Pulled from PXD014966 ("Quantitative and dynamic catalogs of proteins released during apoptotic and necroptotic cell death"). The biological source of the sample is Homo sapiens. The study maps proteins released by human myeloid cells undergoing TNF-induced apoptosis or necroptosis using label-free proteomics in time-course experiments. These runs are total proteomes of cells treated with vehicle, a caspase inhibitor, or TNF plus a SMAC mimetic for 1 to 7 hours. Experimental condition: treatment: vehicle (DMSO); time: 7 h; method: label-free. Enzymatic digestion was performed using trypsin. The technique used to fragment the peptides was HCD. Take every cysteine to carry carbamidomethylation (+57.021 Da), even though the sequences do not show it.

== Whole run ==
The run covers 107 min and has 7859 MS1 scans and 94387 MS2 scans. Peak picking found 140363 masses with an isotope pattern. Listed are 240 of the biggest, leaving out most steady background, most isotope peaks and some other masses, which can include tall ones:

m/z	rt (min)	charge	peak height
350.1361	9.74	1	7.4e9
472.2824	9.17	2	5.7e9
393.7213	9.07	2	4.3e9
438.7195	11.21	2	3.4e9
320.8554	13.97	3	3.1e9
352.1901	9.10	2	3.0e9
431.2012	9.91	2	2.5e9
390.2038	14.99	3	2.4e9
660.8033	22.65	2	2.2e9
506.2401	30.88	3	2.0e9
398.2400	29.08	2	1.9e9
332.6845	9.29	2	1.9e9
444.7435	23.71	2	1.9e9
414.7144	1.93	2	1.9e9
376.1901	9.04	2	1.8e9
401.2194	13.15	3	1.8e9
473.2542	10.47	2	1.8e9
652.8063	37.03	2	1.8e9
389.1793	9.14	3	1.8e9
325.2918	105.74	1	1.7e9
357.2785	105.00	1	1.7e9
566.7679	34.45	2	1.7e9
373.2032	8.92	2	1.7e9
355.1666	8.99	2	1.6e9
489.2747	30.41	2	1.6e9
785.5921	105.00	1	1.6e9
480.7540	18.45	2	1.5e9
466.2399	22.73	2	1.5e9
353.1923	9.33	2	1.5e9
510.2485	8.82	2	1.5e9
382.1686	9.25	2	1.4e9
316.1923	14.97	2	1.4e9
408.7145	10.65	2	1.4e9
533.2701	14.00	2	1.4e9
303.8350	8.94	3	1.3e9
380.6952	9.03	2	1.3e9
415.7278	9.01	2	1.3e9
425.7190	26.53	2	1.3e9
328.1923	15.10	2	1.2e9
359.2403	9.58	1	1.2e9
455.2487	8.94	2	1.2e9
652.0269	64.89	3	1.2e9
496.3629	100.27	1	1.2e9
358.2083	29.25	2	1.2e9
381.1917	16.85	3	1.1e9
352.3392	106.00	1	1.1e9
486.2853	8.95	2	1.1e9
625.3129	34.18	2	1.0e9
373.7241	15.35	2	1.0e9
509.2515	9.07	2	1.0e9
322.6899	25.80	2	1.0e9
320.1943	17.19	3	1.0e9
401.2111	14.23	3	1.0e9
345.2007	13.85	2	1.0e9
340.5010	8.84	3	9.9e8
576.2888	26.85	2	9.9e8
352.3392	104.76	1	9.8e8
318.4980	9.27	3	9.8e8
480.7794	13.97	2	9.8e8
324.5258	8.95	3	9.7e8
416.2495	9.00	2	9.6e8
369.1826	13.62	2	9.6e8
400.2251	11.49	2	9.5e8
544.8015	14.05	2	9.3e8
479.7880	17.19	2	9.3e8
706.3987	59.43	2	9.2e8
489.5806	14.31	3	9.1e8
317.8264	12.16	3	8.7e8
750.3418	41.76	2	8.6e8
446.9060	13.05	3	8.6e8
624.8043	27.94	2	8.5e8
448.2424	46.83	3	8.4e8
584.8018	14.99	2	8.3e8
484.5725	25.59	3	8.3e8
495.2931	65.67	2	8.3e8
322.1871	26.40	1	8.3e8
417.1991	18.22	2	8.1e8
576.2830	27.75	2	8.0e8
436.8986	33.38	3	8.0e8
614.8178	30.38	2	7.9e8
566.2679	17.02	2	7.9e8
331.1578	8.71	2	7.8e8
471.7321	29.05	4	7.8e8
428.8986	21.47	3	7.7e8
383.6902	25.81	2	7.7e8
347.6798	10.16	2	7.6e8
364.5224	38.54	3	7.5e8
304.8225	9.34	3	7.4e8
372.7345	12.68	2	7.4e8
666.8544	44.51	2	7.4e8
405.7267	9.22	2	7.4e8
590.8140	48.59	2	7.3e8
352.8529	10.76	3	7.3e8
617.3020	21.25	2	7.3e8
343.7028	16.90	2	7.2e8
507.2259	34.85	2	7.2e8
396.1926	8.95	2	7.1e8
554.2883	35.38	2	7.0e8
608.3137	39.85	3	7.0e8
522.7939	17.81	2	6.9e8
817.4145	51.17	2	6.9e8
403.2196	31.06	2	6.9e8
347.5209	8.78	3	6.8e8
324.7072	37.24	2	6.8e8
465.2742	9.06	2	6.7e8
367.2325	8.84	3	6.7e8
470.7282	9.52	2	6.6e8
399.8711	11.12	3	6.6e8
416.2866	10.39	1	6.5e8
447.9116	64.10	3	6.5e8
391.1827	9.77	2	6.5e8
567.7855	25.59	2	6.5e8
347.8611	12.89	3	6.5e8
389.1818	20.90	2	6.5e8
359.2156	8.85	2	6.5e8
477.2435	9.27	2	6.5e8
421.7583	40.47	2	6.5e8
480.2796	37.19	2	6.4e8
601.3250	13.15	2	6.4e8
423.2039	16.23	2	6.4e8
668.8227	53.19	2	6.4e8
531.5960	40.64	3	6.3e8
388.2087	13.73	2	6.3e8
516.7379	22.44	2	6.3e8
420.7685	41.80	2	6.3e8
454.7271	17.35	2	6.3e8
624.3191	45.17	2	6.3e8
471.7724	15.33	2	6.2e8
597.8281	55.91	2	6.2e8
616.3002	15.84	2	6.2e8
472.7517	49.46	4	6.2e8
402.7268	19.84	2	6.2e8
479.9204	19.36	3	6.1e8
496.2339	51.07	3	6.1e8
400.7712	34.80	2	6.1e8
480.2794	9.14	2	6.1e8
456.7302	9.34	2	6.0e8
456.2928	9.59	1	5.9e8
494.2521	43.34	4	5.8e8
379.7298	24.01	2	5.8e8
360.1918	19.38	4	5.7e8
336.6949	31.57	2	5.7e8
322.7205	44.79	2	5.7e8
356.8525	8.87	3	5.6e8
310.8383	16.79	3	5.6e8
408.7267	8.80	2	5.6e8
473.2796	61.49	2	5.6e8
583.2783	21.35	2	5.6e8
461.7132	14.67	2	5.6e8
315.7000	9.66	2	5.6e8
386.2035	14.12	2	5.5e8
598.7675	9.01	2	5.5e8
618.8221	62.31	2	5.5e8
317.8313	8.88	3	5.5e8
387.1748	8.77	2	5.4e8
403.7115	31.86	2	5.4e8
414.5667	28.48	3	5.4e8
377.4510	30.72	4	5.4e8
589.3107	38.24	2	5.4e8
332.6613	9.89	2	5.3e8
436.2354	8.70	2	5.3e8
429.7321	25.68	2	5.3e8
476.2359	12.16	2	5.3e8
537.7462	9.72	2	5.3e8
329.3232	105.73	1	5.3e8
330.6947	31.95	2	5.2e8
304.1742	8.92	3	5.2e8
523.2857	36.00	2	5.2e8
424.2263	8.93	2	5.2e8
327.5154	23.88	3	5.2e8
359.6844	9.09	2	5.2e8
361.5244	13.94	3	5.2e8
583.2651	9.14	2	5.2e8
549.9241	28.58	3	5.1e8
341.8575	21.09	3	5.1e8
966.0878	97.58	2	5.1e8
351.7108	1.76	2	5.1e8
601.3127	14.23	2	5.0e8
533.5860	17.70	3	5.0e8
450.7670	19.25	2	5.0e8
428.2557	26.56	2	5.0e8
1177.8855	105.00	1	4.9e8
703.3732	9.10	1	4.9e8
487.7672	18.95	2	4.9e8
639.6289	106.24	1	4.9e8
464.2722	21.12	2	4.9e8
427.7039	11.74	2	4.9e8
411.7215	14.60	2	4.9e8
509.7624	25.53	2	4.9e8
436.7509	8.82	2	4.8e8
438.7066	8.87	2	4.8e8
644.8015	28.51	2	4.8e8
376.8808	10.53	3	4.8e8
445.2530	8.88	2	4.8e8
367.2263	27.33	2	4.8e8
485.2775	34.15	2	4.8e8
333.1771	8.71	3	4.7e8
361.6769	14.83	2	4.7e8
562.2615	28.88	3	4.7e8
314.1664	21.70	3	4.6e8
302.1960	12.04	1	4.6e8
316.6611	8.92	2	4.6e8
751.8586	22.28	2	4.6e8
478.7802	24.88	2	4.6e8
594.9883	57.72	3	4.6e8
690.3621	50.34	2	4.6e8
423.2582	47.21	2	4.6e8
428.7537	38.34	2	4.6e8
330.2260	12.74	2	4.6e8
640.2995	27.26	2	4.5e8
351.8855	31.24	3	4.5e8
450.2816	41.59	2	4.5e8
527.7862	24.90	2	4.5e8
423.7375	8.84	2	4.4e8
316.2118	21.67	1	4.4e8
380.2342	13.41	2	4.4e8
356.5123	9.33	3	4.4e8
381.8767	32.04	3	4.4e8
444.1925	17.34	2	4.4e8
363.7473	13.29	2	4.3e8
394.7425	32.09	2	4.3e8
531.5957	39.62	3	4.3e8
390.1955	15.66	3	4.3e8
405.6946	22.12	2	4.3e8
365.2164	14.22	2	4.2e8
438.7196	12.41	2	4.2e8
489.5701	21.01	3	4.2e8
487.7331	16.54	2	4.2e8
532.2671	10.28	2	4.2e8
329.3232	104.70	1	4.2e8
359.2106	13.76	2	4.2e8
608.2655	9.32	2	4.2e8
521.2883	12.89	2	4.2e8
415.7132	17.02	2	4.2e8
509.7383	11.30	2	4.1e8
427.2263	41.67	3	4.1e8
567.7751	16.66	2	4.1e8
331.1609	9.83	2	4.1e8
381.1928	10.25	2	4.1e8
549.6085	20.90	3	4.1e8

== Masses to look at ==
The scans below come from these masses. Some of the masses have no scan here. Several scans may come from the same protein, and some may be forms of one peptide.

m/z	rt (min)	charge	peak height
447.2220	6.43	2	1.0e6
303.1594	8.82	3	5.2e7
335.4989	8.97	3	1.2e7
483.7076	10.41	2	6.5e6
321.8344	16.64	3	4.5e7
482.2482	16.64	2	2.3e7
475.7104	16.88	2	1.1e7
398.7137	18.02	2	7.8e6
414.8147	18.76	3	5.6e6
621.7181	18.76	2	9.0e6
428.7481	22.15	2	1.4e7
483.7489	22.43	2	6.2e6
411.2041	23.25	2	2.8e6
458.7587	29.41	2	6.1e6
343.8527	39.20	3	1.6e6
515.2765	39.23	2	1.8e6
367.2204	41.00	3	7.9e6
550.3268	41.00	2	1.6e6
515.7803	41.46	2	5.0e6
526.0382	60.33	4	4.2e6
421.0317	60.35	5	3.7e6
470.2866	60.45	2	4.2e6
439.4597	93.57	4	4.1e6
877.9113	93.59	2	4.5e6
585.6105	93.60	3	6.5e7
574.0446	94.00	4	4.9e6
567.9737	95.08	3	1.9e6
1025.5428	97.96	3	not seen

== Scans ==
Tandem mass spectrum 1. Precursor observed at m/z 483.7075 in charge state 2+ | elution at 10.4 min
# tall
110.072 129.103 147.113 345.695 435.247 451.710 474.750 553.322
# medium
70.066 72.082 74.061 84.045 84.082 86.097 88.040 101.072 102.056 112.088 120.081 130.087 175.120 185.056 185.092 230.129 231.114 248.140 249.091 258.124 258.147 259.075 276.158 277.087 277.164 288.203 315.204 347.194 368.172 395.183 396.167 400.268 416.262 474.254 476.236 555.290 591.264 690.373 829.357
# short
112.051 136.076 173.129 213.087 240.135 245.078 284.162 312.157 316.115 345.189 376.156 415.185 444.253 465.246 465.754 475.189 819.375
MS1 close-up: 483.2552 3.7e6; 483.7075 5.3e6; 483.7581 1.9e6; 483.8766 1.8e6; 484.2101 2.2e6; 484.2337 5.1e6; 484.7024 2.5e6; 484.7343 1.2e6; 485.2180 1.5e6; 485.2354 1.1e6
Assigned peaks: [(147.113, "y1 +K"), (276.158, "y2 +E"), (347.194, "y3 +A"), (476.236, "y4 +E"), (591.264, "y5 +D"), (819.375, "y7 +EV"), (277.087, "b2 +M[Oxidation]E"), (376.156, "b3 +V"), (129.103, "y1-H2O"), (130.087, "y1-NH3"), (258.147, "y2-H2O"), (213.087, "b2-CH4SO"), (259.075, "b2-H2O"), (312.157, "b3-CH4SO"), (249.091, "a2"), (451.710, "precursor-CH4SO^2"), (72.082, "imm(V)"), (84.045, "imm(E-H2O)"), (84.082, "imm(K-NH3)"), (88.040, "imm(D)"), (102.056, "imm(E)")]
Best candidate: M[Oxidation]EVDEAEK
How sure: 0.99
From: 26S proteasome non-ATPase regulatory subunit 1 (PSMD1, Q99460)

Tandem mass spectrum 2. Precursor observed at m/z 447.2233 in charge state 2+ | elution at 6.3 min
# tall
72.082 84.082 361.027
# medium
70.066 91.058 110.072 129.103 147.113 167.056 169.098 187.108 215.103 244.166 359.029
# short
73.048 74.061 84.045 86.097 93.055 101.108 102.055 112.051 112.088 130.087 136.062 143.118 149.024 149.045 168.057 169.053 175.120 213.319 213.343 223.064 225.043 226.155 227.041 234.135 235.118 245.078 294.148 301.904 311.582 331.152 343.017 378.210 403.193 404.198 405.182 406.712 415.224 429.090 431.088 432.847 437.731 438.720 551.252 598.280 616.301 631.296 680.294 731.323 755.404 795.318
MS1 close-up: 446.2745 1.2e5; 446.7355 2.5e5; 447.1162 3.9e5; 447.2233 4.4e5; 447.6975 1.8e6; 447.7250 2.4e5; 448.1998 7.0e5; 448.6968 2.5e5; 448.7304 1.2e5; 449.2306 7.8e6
Assigned peaks: [(147.113, "y1 +K"), (129.103, "y1-H2O"), (130.087, "y1-NH3"), (101.108, "a1"), (415.224, "precursor-CH4SO^2"), (84.045, "imm(Q-NH3)"), (84.082, "imm(K-NH3)"), (86.097, "imm(L/I)")]
Best candidate: KDDQM[Oxidation]LK
How sure: 0.60
From: Importin subunit alpha-1 (KPNA2, P52292), if the peptide is right

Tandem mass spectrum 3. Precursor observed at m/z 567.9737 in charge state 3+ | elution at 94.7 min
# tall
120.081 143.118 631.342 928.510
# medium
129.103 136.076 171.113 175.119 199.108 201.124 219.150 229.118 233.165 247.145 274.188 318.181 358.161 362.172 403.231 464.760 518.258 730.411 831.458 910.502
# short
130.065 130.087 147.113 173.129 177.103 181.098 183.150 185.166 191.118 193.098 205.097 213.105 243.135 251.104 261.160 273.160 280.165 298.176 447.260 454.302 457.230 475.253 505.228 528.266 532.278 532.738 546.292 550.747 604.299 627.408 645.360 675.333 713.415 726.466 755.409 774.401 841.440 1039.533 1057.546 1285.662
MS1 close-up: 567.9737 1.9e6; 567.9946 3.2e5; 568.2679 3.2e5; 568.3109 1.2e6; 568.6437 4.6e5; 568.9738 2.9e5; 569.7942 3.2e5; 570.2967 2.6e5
Assigned peaks: [(175.119, "y1 +R"), (274.188, "y2 +V"), (403.231, "y3 +E"), (518.258, "y4 +D"), (631.342, "y5 +I"), (730.411, "y6 +V"), (831.458, "y7 +T"), (928.510, "y8 +P"), (464.760, "y8^2"), (1057.546, "y9 +E"), (1285.662, "y11 +DL"), (171.113, "b2 +AV"), (318.181, "b3 +F"), (532.278, "b5 +VD"), (645.360, "b6 +L"), (774.401, "b7 +E"), (910.502, "y8-H2O"), (143.118, "a2"), (173.129, "TV-CO internal"), (181.098, "PT-H2O internal"), (199.108, "PT internal"), (201.124, "TV internal"), (219.150, "VF-CO internal"), (229.118, "DL internal"), (243.135, "LE internal"), (247.145, "VF internal"), (280.165, "PTV-H2O internal"), (298.176, "PTV internal"), (358.161, "DLE internal"), (362.172, "FVD internal"), (457.230, "VDLE internal"), (475.253, "FVDL internal"), (120.081, "imm(F)")]
Best candidate: AVFVDLEPTVIDEVR
How sure: 0.99
From: Tubulin alpha-1B chain (TUBA1B, P68363) (or a close relative)

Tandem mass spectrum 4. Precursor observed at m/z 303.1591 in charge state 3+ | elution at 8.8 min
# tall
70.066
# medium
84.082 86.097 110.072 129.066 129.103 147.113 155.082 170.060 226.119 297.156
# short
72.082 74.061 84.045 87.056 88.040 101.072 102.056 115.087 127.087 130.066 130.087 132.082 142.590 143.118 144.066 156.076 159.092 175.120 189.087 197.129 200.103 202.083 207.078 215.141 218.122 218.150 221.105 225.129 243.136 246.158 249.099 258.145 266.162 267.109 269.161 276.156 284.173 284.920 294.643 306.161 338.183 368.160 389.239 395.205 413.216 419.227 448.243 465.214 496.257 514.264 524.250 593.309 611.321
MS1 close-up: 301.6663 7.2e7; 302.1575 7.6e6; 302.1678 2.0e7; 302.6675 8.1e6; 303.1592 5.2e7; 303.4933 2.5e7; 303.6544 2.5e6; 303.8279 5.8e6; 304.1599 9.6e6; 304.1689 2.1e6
Assigned peaks: [(147.113, "y1 +K"), (74.061, "y1^2"), (284.173, "y2 +H"), (142.590, "y2^2"), (413.216, "y3 +E"), (514.264, "y4 +T"), (611.321, "y5 +P"), (306.161, "y5^2"), (155.082, "b2 +PG"), (226.119, "b3 +A"), (297.156, "b4 +A"), (129.103, "y1-H2O"), (130.087, "y1-NH3"), (266.162, "y2-H2O"), (395.205, "y3-H2O"), (496.257, "y4-H2O"), (593.309, "y5-H2O"), (127.087, "a2"), (269.161, "a4"), (101.072, "GA-CO internal"), (129.066, "GA internal"), (200.103, "GAA internal"), (249.099, "EH-H2O internal"), (267.109, "EH internal"), (368.160, "TEH internal"), (465.214, "PTEH internal"), (70.066, "imm(P)"), (84.045, "imm(E-H2O)"), (84.082, "imm(K-NH3)"), (102.056, "imm(E)"), (110.072, "imm(H)")]
Best candidate: PGAAPTEHK
How sure: 0.99
From: Cell cycle and apoptosis regulator protein 2 (CCAR2, Q8N163)

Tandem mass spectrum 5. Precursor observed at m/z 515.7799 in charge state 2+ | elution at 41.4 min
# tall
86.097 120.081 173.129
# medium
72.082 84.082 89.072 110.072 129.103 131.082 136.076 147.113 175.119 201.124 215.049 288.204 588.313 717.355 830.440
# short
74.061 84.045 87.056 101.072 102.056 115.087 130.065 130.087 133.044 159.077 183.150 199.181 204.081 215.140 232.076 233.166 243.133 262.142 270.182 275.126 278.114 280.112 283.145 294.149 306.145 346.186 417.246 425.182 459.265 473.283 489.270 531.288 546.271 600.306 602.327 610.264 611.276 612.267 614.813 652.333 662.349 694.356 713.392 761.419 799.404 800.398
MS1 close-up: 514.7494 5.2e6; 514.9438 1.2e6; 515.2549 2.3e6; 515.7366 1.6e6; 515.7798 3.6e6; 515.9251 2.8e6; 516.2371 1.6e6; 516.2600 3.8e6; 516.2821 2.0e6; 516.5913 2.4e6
Assigned peaks: [(175.119, "y1 +R"), (346.186, "y3 +GN"), (459.265, "y4 +I"), (588.313, "y5 +E"), (717.355, "y6 +E"), (830.440, "y7 +L"), (201.124, "b2 +TV"), (74.061, "a1"), (173.129, "a2"), (72.082, "imm(V)"), (84.045, "imm(E-H2O)"), (86.097, "imm(L/I)"), (87.056, "imm(N)"), (102.056, "imm(E)")]
Best candidate: TVLEEIGNR
How sure: 0.99
From: G2/mitotic-specific cyclin-B2 (CCNB2, O95067)

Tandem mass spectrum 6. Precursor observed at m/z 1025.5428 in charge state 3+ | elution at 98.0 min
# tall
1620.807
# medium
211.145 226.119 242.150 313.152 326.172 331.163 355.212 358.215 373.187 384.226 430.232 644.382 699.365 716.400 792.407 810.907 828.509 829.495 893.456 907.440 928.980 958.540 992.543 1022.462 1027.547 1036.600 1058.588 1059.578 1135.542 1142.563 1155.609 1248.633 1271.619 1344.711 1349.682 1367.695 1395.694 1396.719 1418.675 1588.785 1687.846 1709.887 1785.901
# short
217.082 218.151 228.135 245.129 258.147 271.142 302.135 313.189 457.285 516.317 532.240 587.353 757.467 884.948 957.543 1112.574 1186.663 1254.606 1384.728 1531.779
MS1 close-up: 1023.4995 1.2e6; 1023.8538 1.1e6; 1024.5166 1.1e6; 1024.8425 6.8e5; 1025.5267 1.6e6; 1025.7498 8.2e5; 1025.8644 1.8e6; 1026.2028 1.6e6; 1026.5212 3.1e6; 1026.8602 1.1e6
Assigned peaks: [(516.317, "y4"), (644.382, "y5 +Q"), (757.467, "y6 +L"), (828.509, "y7 +A"), (957.543, "y8 +E"), (1058.588, "y9 +T"), (1186.663, "y10 +Q"), (1344.711, "y12 +GT"), (1785.901, "y16"), (893.456, "y16^2"), (928.980, "y17^2 +A"), (302.135, "b3 +TAE"), (958.540, "b9"), (258.147, "y2-NH3"), (884.948, "y16-NH3^2")]
Best candidate: TAELSPFIVFIAPTDQGTQTEALQQLQK
How sure: 0.90
From: 55 kDa erythrocyte membrane protein (MPP1, Q00013)
Further peaks fit a co-eluting peptide: TTQVPQFILDDFIQNDR/2 at m/z 1025.52, with b3 331.163, b4 430.232, y6 792.407, y8 1022.462, y9 1135.542, y10 1248.633, y11 1395.694, y13 1620.807

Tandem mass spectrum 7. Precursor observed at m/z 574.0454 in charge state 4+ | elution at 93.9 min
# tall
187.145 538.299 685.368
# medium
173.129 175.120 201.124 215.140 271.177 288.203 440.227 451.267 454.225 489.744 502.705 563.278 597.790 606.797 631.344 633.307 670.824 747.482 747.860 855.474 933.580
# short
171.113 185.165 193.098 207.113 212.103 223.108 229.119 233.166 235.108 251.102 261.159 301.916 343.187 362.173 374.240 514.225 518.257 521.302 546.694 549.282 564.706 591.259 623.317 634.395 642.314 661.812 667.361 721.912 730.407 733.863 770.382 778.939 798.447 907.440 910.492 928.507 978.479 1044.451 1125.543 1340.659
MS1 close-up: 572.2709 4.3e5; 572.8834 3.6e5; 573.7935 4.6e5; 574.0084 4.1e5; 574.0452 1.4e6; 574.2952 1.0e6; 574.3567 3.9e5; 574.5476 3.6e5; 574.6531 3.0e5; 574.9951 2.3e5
Assigned peaks: -
Best candidate: none found

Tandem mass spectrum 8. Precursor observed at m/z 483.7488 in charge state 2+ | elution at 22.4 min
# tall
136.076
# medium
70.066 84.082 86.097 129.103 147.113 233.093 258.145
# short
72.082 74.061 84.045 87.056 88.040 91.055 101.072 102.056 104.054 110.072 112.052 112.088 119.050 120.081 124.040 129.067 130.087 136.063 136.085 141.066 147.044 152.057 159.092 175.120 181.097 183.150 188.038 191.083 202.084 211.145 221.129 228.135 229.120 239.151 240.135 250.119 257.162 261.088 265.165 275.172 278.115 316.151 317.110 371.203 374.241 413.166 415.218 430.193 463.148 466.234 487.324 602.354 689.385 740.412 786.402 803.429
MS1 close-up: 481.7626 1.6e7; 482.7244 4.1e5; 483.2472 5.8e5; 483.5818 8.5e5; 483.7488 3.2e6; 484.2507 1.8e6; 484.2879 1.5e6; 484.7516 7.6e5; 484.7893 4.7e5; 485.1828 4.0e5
Assigned peaks: [(147.113, "y1 +K"), (275.172, "y2 +Q"), (374.241, "y3 +V"), (487.324, "y4 +L"), (602.354, "y5 +D"), (689.385, "y6 +S"), (803.429, "y7 +N"), (278.115, "b2 +YN"), (129.103, "y1-H2O"), (130.087, "y1-NH3"), (257.162, "y2-H2O"), (258.145, "y2-NH3"), (786.402, "y7-NH3"), (261.088, "b2-NH3"), (463.148, "b4-NH3"), (250.119, "a2"), (202.084, "NS internal"), (228.135, "VQ internal"), (229.120, "DL internal"), (316.151, "SDL internal"), (317.110, "NSD internal"), (415.218, "SDLV internal"), (430.193, "NSDL internal"), (72.082, "imm(V)"), (84.045, "imm(Q-NH3)"), (84.082, "imm(K-NH3)"), (86.097, "imm(L/I)"), (87.056, "imm(N)"), (88.040, "imm(D)"), (101.072, "imm(Q)"), (136.076, "imm(Y)")]
Best candidate: YNSDLVQK
How sure: 0.99
From: Tyrosine-protein kinase BTK (BTK, Q06187)

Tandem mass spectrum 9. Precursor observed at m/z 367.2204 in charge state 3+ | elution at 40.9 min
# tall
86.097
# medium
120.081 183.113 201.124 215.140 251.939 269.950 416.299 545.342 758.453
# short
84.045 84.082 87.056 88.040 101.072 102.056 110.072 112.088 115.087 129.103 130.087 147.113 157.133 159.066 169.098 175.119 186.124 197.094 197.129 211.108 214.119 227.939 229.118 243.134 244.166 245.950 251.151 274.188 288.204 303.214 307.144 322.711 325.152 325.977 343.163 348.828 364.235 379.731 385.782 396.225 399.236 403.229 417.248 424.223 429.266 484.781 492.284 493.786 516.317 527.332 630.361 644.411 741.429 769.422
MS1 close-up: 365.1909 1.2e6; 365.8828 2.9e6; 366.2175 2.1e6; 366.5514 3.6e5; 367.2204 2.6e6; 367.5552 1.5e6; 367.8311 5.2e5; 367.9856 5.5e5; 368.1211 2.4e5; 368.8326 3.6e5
Assigned peaks: [(147.113, "y1 +K"), (303.214, "y2 +R"), (416.299, "y3 +L"), (545.342, "y4 +E"), (644.411, "y5 +V"), (322.711, "y5^2"), (758.453, "y6 +N"), (379.731, "y6^2"), (429.266, "y7^2 +V"), (493.786, "y8^2 +E"), (243.134, "b2 +IE"), (129.103, "y1-H2O"), (130.087, "y1-NH3"), (527.332, "y4-H2O"), (741.429, "y6-NH3"), (484.781, "y8-H2O^2"), (215.140, "a2"), (186.124, "VN-CO internal"), (201.124, "EV-CO internal"), (211.108, "EV-H2O internal"), (214.119, "VN internal"), (229.118, "EV internal"), (325.152, "EVN-H2O internal"), (343.163, "EVN internal"), (399.236, "ELR internal"), (84.045, "imm(E-H2O)"), (84.082, "imm(K-NH3)"), (86.097, "imm(L/I)"), (87.056, "imm(N)"), (102.056, "imm(E)"), (112.088, "imm(R-NH3)")]
Best candidate: IEVNVELRK
How sure: 0.99
From: Importin subunit alpha-1 (KPNA2, P52292)

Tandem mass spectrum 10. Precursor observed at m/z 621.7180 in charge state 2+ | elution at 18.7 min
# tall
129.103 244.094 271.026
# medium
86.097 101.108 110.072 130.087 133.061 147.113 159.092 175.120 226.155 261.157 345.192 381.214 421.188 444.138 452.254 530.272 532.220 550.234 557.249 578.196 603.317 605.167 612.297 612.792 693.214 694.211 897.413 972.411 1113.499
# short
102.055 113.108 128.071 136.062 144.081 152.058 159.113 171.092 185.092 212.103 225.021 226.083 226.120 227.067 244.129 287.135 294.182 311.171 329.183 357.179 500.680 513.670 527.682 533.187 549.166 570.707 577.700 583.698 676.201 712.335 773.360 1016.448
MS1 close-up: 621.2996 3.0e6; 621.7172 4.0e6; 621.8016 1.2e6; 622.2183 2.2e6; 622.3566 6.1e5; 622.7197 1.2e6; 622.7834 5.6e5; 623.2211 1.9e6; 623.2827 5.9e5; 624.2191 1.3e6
Assigned peaks: [(147.113, "y1 +K"), (261.157, "y2 +N"), (421.188, "y3 +C"), (550.234, "y4 +E"), (244.094, "b2 +DQ"), (357.179, "b3 +L"), (693.214, "b6 +PAD[Cation:Fe]"), (129.103, "y1-H2O"), (130.087, "y1-NH3"), (244.129, "y2-NH3"), (532.220, "y4-H2O"), (226.083, "b2-H2O"), (227.067, "b2-NH3"), (329.183, "a3"), (86.097, "imm(L/I)"), (101.108, "imm(K)"), (102.055, "imm(E)")]
Best candidate: DQLPADECNK + an iron(III) ion in place of three protons (+52.911 Da) (site open)
How sure: 0.90
From: Stress-70 protein, mitochondrial (HSPA9, P38646)

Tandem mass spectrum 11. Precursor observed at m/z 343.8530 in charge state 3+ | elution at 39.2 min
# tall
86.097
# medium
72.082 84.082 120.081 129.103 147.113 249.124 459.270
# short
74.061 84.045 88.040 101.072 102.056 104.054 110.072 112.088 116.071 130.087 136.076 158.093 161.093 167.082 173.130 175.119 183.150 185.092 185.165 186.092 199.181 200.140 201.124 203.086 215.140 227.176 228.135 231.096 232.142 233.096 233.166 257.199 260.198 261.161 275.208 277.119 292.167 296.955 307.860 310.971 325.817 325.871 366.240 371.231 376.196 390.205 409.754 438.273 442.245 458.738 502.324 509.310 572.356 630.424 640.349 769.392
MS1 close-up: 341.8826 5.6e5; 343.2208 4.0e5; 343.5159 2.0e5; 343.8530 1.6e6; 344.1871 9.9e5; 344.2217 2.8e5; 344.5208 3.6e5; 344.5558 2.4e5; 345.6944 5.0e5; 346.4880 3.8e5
Assigned peaks: [(147.113, "y1 +K"), (74.061, "y1^2"), (275.208, "y2 +K"), (438.273, "y3 +Y"), (509.310, "y4 +A"), (640.349, "y5 +M"), (769.392, "y6 +E"), (458.738, "y7^2 +F"), (261.161, "b2 +LF"), (390.205, "b3 +E"), (129.103, "y1-H2O"), (130.087, "y1-NH3"), (257.199, "y2-H2O"), (376.196, "y6-H2O^2"), (233.166, "a2"), (203.086, "MA internal"), (249.124, "FE-CO internal"), (277.119, "FE internal"), (292.167, "YK internal"), (84.045, "imm(E-H2O)"), (84.082, "imm(K-NH3)"), (86.097, "imm(L/I)"), (102.056, "imm(E)"), (104.054, "imm(M)"), (120.081, "imm(F)"), (136.076, "imm(Y)")]
Best candidate: LFEMAYKK
How sure: 0.99
From: Stress-70 protein, mitochondrial (HSPA9, P38646)

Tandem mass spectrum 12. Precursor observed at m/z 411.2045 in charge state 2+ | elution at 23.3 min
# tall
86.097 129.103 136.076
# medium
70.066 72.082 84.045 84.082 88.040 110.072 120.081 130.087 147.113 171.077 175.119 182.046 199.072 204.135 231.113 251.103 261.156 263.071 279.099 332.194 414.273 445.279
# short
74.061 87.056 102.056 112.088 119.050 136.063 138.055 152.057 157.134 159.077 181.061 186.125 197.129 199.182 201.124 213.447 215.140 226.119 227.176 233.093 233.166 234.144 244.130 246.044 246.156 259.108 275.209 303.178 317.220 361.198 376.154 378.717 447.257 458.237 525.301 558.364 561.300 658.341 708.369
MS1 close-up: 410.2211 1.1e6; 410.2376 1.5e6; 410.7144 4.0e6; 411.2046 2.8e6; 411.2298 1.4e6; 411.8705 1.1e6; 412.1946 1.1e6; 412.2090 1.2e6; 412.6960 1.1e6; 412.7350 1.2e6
Assigned peaks: [(147.113, "y1 +K"), (204.135, "y2 +G"), (317.220, "y3 +L"), (414.273, "y4 +P"), (658.341, "y6 +DE"), (279.099, "b2 +YD"), (129.103, "y1-H2O"), (130.087, "y1-NH3"), (186.125, "y2-H2O"), (525.301, "y5-H2O"), (251.103, "a2"), (70.066, "imm(P)"), (84.045, "imm(E-H2O)"), (84.082, "imm(K-NH3)"), (86.097, "imm(L/I)"), (88.040, "imm(D)"), (102.056, "imm(E)"), (136.076, "imm(Y)")]
Best candidate: YDEPLGK
How sure: 0.99
From: Tubulin-folding cofactor B (TBCB, Q99426)

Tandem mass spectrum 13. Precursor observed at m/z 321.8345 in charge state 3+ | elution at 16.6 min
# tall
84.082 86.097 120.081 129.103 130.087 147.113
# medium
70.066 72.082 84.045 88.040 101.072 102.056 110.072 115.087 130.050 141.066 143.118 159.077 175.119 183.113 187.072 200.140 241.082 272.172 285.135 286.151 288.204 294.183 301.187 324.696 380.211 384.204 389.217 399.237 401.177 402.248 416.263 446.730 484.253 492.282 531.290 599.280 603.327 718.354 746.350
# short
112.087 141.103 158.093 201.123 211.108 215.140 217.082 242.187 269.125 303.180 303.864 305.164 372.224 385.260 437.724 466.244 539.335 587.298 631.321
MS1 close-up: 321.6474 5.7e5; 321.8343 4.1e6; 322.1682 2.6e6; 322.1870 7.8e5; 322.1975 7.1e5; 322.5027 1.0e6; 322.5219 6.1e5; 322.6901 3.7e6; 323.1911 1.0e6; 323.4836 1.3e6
Assigned peaks: [(147.113, "y1 +K"), (294.183, "y2 +F"), (492.282, "y4 +PT"), (324.696, "y5^2 +R"), (389.217, "y6^2 +E"), (446.730, "y7^2 +D"), (187.072, "b2 +AD"), (285.135, "b5^2 +ERP"), (129.103, "y1-H2O"), (130.087, "y1-NH3"), (380.211, "y6-H2O^2"), (437.724, "y7-H2O^2"), (159.077, "a2"), (401.177, "DER internal"), (484.253, "ERPT internal"), (70.066, "imm(P)"), (84.045, "imm(E-H2O)"), (84.082, "imm(K-NH3)"), (88.040, "imm(D)"), (102.056, "imm(E)"), (112.087, "imm(R-NH3)"), (120.081, "imm(F)")]
Best candidate: ADERPTFK
How sure: 0.99
From: Tyrosine-protein kinase BTK (BTK, Q06187)

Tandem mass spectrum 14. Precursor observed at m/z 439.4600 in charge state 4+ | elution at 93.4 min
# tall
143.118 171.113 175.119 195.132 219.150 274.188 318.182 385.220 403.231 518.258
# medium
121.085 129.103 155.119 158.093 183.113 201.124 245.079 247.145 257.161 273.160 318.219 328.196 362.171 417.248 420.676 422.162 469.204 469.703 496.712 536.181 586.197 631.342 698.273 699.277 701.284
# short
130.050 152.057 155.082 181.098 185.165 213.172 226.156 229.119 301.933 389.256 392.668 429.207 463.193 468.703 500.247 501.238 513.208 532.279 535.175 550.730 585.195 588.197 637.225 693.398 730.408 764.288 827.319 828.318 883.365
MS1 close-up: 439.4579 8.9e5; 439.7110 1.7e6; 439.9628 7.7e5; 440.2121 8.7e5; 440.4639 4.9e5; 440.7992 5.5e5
Compared with scan 3, this peptide measures about 52.91 Da heavier. Recurring here: that scan's b2, b3, y1, y2, y3, y4, y5 and y6. Moved by the same mass: scan 3's b5 to 585.195, b6 to 698.273, b7 to 827.319.
Assigned peaks: [(175.119, "y1 +R"), (274.188, "y2 +V"), (403.231, "y3 +E"), (518.258, "y4 +D"), (631.342, "y5 +I"), (730.408, "y6 +V"), (171.113, "b2 +AV"), (318.182, "b3 +F"), (417.248, "b4 +V"), (585.195, "b5 +D[Cation:Fe]"), (698.273, "b6 +L"), (827.319, "b7 +E"), (158.093, "y1-NH3"), (257.161, "y2-NH3"), (385.220, "y3-H2O"), (500.247, "y4-H2O"), (143.118, "a2"), (389.256, "a4"), (183.113, "TV-H2O internal"), (201.124, "TV internal"), (219.150, "VF-CO internal"), (229.119, "ID internal"), (245.079, "DE internal"), (247.145, "VF internal")]
Best candidate: AVFVDLEPTVIDEVR with an iron(III) ion in place of three protons (+52.911 Da) (unlocalised)
How sure: 0.90
From: Tubulin alpha-1B chain (TUBA1B, P68363) (or a close relative)

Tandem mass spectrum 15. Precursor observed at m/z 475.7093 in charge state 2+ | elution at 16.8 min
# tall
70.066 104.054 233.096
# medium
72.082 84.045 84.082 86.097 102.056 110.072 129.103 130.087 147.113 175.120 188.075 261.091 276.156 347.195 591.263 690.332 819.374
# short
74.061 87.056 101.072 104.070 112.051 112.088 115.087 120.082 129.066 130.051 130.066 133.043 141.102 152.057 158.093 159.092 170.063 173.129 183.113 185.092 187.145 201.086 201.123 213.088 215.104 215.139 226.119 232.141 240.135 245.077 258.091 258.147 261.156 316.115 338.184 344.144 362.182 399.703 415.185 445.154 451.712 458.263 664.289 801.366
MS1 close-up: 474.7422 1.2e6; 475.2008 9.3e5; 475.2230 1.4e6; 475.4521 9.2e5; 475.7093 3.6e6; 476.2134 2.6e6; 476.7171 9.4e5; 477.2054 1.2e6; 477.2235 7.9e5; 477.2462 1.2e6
Relative to scan 1, the neutral mass is about 16.00 Da lighter. Shared peaks include that scan's y1, y2, y3, y5 and y7. Moved by the same mass: that scan's b2 to 261.091.
Assigned peaks: [(147.113, "y1 +K"), (276.156, "y2 +E"), (347.195, "y3 +A"), (591.263, "y5 +DE"), (690.332, "y6 +V"), (819.374, "y7 +E"), (261.091, "b2 +ME"), (129.103, "y1-H2O"), (130.087, "y1-NH3"), (258.147, "y2-H2O"), (801.366, "y7-H2O"), (233.096, "a2"), (201.086, "EA internal"), (215.104, "VD internal"), (245.077, "DE internal"), (316.115, "DEA internal"), (344.144, "EVD internal"), (415.185, "VDEA internal"), (72.082, "imm(V)"), (84.045, "imm(E-H2O)"), (84.082, "imm(K-NH3)"), (102.056, "imm(E)"), (104.054, "imm(M)")]
Best candidate: MEVDEAEK
How sure: 0.99
From: 26S proteasome non-ATPase regulatory subunit 1 (PSMD1, Q99460)

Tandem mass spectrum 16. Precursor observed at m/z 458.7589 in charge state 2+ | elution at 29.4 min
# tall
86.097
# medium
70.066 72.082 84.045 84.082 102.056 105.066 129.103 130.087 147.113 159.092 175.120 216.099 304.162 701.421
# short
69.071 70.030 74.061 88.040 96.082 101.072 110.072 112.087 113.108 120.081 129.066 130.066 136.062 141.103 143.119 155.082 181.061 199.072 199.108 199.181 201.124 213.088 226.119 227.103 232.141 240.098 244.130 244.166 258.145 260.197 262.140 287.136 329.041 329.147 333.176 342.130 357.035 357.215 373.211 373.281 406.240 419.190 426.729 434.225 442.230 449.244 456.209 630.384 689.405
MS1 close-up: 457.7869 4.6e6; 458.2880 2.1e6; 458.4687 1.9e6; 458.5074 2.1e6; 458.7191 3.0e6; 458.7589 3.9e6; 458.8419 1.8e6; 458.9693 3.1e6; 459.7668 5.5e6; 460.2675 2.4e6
Assigned peaks: [(147.113, "y1 +K"), (260.197, "y2 +L"), (373.281, "y3 +L"), (630.384, "y5 +EQ"), (701.421, "y6 +A"), (216.099, "b2 +SQ"), (287.136, "b3 +A"), (129.103, "y1-H2O"), (130.087, "y1-NH3"), (406.240, "y7-H2O^2"), (199.072, "b2-NH3"), (329.147, "QAE internal"), (442.230, "AEQL internal"), (84.045, "imm(E-H2O)"), (84.082, "imm(K-NH3)"), (86.097, "imm(L/I)"), (101.072, "imm(Q)"), (102.056, "imm(E)")]
Best candidate: SQAEQLLK
How sure: 0.98
From: Tyrosine-protein kinase BTK (BTK, Q06187)

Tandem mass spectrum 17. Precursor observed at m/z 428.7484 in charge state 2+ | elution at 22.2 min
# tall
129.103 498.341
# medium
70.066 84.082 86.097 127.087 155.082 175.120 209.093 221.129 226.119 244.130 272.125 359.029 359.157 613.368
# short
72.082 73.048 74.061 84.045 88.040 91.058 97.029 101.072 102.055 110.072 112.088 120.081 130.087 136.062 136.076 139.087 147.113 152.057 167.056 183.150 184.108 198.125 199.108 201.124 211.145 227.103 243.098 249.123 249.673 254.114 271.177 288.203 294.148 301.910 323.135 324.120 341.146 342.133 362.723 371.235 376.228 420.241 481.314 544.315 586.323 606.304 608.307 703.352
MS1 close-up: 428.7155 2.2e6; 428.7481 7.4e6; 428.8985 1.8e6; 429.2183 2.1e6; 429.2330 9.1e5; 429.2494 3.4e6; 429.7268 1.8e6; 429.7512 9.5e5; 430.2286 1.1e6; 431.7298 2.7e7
Assigned peaks: [(175.120, "y1 +R"), (288.203, "y2 +L"), (498.341, "y4 +PI"), (249.673, "y4^2"), (613.368, "y5 +D"), (371.235, "y6^2 +K"), (244.130, "b2 +DK"), (359.157, "b3 +D"), (271.177, "y2-NH3"), (481.314, "y4-NH3"), (362.723, "y6-NH3^2"), (226.119, "b2-H2O"), (227.103, "b2-NH3"), (341.146, "b3-H2O"), (342.133, "b3-NH3"), (88.040, "a1"), (183.150, "PI-CO internal"), (211.145, "PI internal"), (70.066, "imm(P)"), (84.082, "imm(K-NH3)"), (86.097, "imm(L/I)"), (112.088, "imm(R-NH3)")]
Best candidate: DKDPILR
How sure: 0.98
From: 26S proteasome non-ATPase regulatory subunit 1 (PSMD1, Q99460)

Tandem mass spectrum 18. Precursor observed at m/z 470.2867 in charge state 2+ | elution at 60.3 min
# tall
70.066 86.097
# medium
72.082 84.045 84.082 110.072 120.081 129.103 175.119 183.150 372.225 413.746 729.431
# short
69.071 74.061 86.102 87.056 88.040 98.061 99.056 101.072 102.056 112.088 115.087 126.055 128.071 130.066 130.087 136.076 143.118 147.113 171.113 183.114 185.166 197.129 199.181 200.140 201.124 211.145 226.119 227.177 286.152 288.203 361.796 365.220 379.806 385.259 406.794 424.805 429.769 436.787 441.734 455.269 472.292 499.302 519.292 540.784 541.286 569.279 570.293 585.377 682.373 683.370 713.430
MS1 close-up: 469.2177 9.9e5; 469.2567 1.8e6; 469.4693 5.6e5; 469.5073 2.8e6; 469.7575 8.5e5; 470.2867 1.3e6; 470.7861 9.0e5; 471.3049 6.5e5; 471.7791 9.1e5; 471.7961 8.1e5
Assigned peaks: [(147.113, "y1 +K"), (372.225, "y3 +PQ"), (519.292, "y4 +F"), (729.431, "y6 +PL"), (365.220, "y6^2"), (413.746, "y7^2 +P"), (211.145, "b2 +IP"), (129.103, "y1-H2O"), (130.087, "y1-NH3"), (183.150, "a2"), (226.119, "PQ internal"), (455.269, "PPLF internal"), (70.066, "imm(P)"), (84.045, "imm(Q-NH3)"), (84.082, "imm(K-NH3)"), (86.097, "imm(L/I)"), (101.072, "imm(Q)"), (120.081, "imm(F)")]
Best candidate: IPPLFPQK
How sure: 0.95
From: Cell cycle and apoptosis regulator protein 2 (CCAR2, Q8N163)

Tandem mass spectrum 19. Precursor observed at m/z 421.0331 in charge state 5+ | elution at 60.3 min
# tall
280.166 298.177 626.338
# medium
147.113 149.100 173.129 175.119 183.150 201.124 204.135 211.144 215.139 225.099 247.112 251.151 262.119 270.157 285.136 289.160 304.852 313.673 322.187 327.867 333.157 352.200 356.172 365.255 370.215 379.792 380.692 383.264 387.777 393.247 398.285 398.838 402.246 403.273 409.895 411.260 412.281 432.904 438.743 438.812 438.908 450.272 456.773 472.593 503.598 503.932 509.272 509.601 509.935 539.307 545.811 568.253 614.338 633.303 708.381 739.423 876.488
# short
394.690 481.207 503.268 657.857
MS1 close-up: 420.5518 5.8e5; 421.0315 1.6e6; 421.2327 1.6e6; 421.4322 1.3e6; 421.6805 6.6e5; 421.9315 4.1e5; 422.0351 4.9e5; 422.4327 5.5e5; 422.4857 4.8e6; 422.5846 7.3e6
Assigned peaks: [(175.119, "y1 +R"), (289.160, "y2 +N"), (402.246, "y3 +L"), (539.307, "y4 +H"), (270.157, "y4^2"), (626.338, "y5 +S"), (313.673, "y5^2"), (739.423, "y6 +L"), (370.215, "y6^2"), (876.488, "y7 +H"), (438.743, "y7^2"), (545.811, "y9^2 +TL"), (614.338, "y10^2 +H"), (409.895, "y10^3"), (657.857, "y11^2 +S"), (438.908, "y11^3"), (708.381, "y12^2 +T"), (472.593, "y12^3"), (211.144, "b2 +PL"), (298.177, "b3 +S"), (411.260, "b4 +L"), (280.166, "b3-H2O"), (393.247, "b4-H2O"), (183.150, "a2"), (383.264, "a4"), (173.129, "LS-CO internal"), (201.124, "LS internal"), (215.139, "TL internal"), (225.099, "SH internal"), (251.151, "LH internal"), (352.200, "HTL internal")]
Best candidate: PLSLFQTSHTLHLSHLNR
How sure: 0.99
From: Cell cycle and apoptosis regulator protein 2 (CCAR2, Q8N163)

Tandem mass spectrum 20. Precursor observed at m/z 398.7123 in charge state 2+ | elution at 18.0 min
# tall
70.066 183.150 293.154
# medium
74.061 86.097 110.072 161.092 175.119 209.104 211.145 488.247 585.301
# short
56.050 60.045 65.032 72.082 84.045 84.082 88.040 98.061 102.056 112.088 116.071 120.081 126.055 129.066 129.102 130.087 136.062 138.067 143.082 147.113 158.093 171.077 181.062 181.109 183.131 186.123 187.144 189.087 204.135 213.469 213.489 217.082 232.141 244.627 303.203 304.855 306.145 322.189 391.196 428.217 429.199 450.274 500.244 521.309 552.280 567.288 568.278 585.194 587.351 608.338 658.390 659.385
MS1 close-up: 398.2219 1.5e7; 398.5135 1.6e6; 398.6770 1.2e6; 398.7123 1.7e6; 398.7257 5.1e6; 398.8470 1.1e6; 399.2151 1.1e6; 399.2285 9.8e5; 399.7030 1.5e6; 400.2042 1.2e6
Assigned peaks: [(147.113, "y1 +K"), (204.135, "y2 +G"), (303.203, "y3 +V"), (450.274, "y4 +F"), (521.309, "y5 +A"), (608.338, "y6 +S"), (189.087, "b2 +TS"), (129.102, "y1-H2O"), (130.087, "y1-NH3"), (186.123, "y2-H2O"), (171.077, "b2-H2O"), (74.061, "a1"), (161.092, "a2"), (60.045, "imm(S)"), (72.082, "imm(V)"), (84.082, "imm(K-NH3)"), (120.081, "imm(F)")]
Best candidate: TSSAFVGK
How sure: 0.90
From: 26S proteasome non-ATPase regulatory subunit 1 (PSMD1, Q99460)

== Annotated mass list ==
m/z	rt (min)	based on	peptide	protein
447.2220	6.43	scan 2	KDDQM[Oxidation]LK (uncertain)	KPNA2, if the peptide is right
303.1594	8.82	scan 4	PGAAPTEHK	CCAR2
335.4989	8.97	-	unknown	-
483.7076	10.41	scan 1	M[Oxidation]EVDEAEK	PSMD1
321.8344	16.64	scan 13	ADERPTFK	BTK
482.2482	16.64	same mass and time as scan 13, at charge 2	ADERPTFK	BTK
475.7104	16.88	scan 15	MEVDEAEK	PSMD1
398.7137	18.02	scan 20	TSSAFVGK	PSMD1
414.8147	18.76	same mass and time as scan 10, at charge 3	DQLPADECNK, carrying an iron(III) ion in place of three protons (+52.911 Da) at an undetermined site	HSPA9
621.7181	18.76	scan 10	DQLPADECNK with an iron(III) ion in place of three protons (+52.911 Da) (unlocalised)	HSPA9
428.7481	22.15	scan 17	DKDPILR	PSMD1
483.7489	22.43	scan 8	YNSDLVQK	BTK
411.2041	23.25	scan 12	YDEPLGK	TBCB
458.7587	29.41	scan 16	SQAEQLLK	BTK
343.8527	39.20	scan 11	LFEMAYKK	HSPA9
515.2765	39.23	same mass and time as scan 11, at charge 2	LFEMAYKK	HSPA9
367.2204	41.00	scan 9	IEVNVELRK	KPNA2
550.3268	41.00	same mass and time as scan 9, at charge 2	IEVNVELRK	KPNA2
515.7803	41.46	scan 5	TVLEEIGNR	CCNB2
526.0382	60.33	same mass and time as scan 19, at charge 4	PLSLFQTSHTLHLSHLNR	CCAR2
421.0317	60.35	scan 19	PLSLFQTSHTLHLSHLNR	CCAR2
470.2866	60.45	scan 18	IPPLFPQK	CCAR2
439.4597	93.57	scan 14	AVFVDLEPTVIDEVR, carrying an iron(III) ion in place of three protons (+52.911 Da) at an undetermined site	TUBA1B (or a close relative)
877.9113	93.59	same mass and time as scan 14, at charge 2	AVFVDLEPTVIDEVR with an iron(III) ion in place of three protons (+52.911 Da); the site is not settled	TUBA1B (or a close relative)
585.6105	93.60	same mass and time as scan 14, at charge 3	AVFVDLEPTVIDEVR, carrying an iron(III) ion in place of three protons (+52.911 Da) at an undetermined site	TUBA1B (or a close relative)
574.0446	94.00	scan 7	unknown	-
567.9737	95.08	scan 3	AVFVDLEPTVIDEVR	TUBA1B (or a close relative)
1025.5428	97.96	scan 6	TAELSPFIVFIAPTDQGTQTEALQQLQK	MPP1

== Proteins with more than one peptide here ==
- Scans 1, 15, 17 and 20: 3 peptides of 26S proteasome non-ATPase regulatory subunit 1 (PSMD1, Q99460). These scans cover residues 303-310, 573-579 and 854-861 of its 953 residues.
- Scans 4, 18 and 19: 3 peptides of Cell cycle and apoptosis regulator protein 2 (CCAR2, Q8N163). These scans cover residues 155-180 and 792-800 of its 923 residues.
- Scans 8, 13 and 16: 3 peptides of Tyrosine-protein kinase BTK (BTK, Q06187). These scans cover residues 134-141, 289-296 and 638-645 of its 659 residues.
- Scans 10 and 11: 2 peptides of Stress-70 protein, mitochondrial (HSPA9, P38646). These scans cover residues 601-610 and 647-654 of its 679 residues.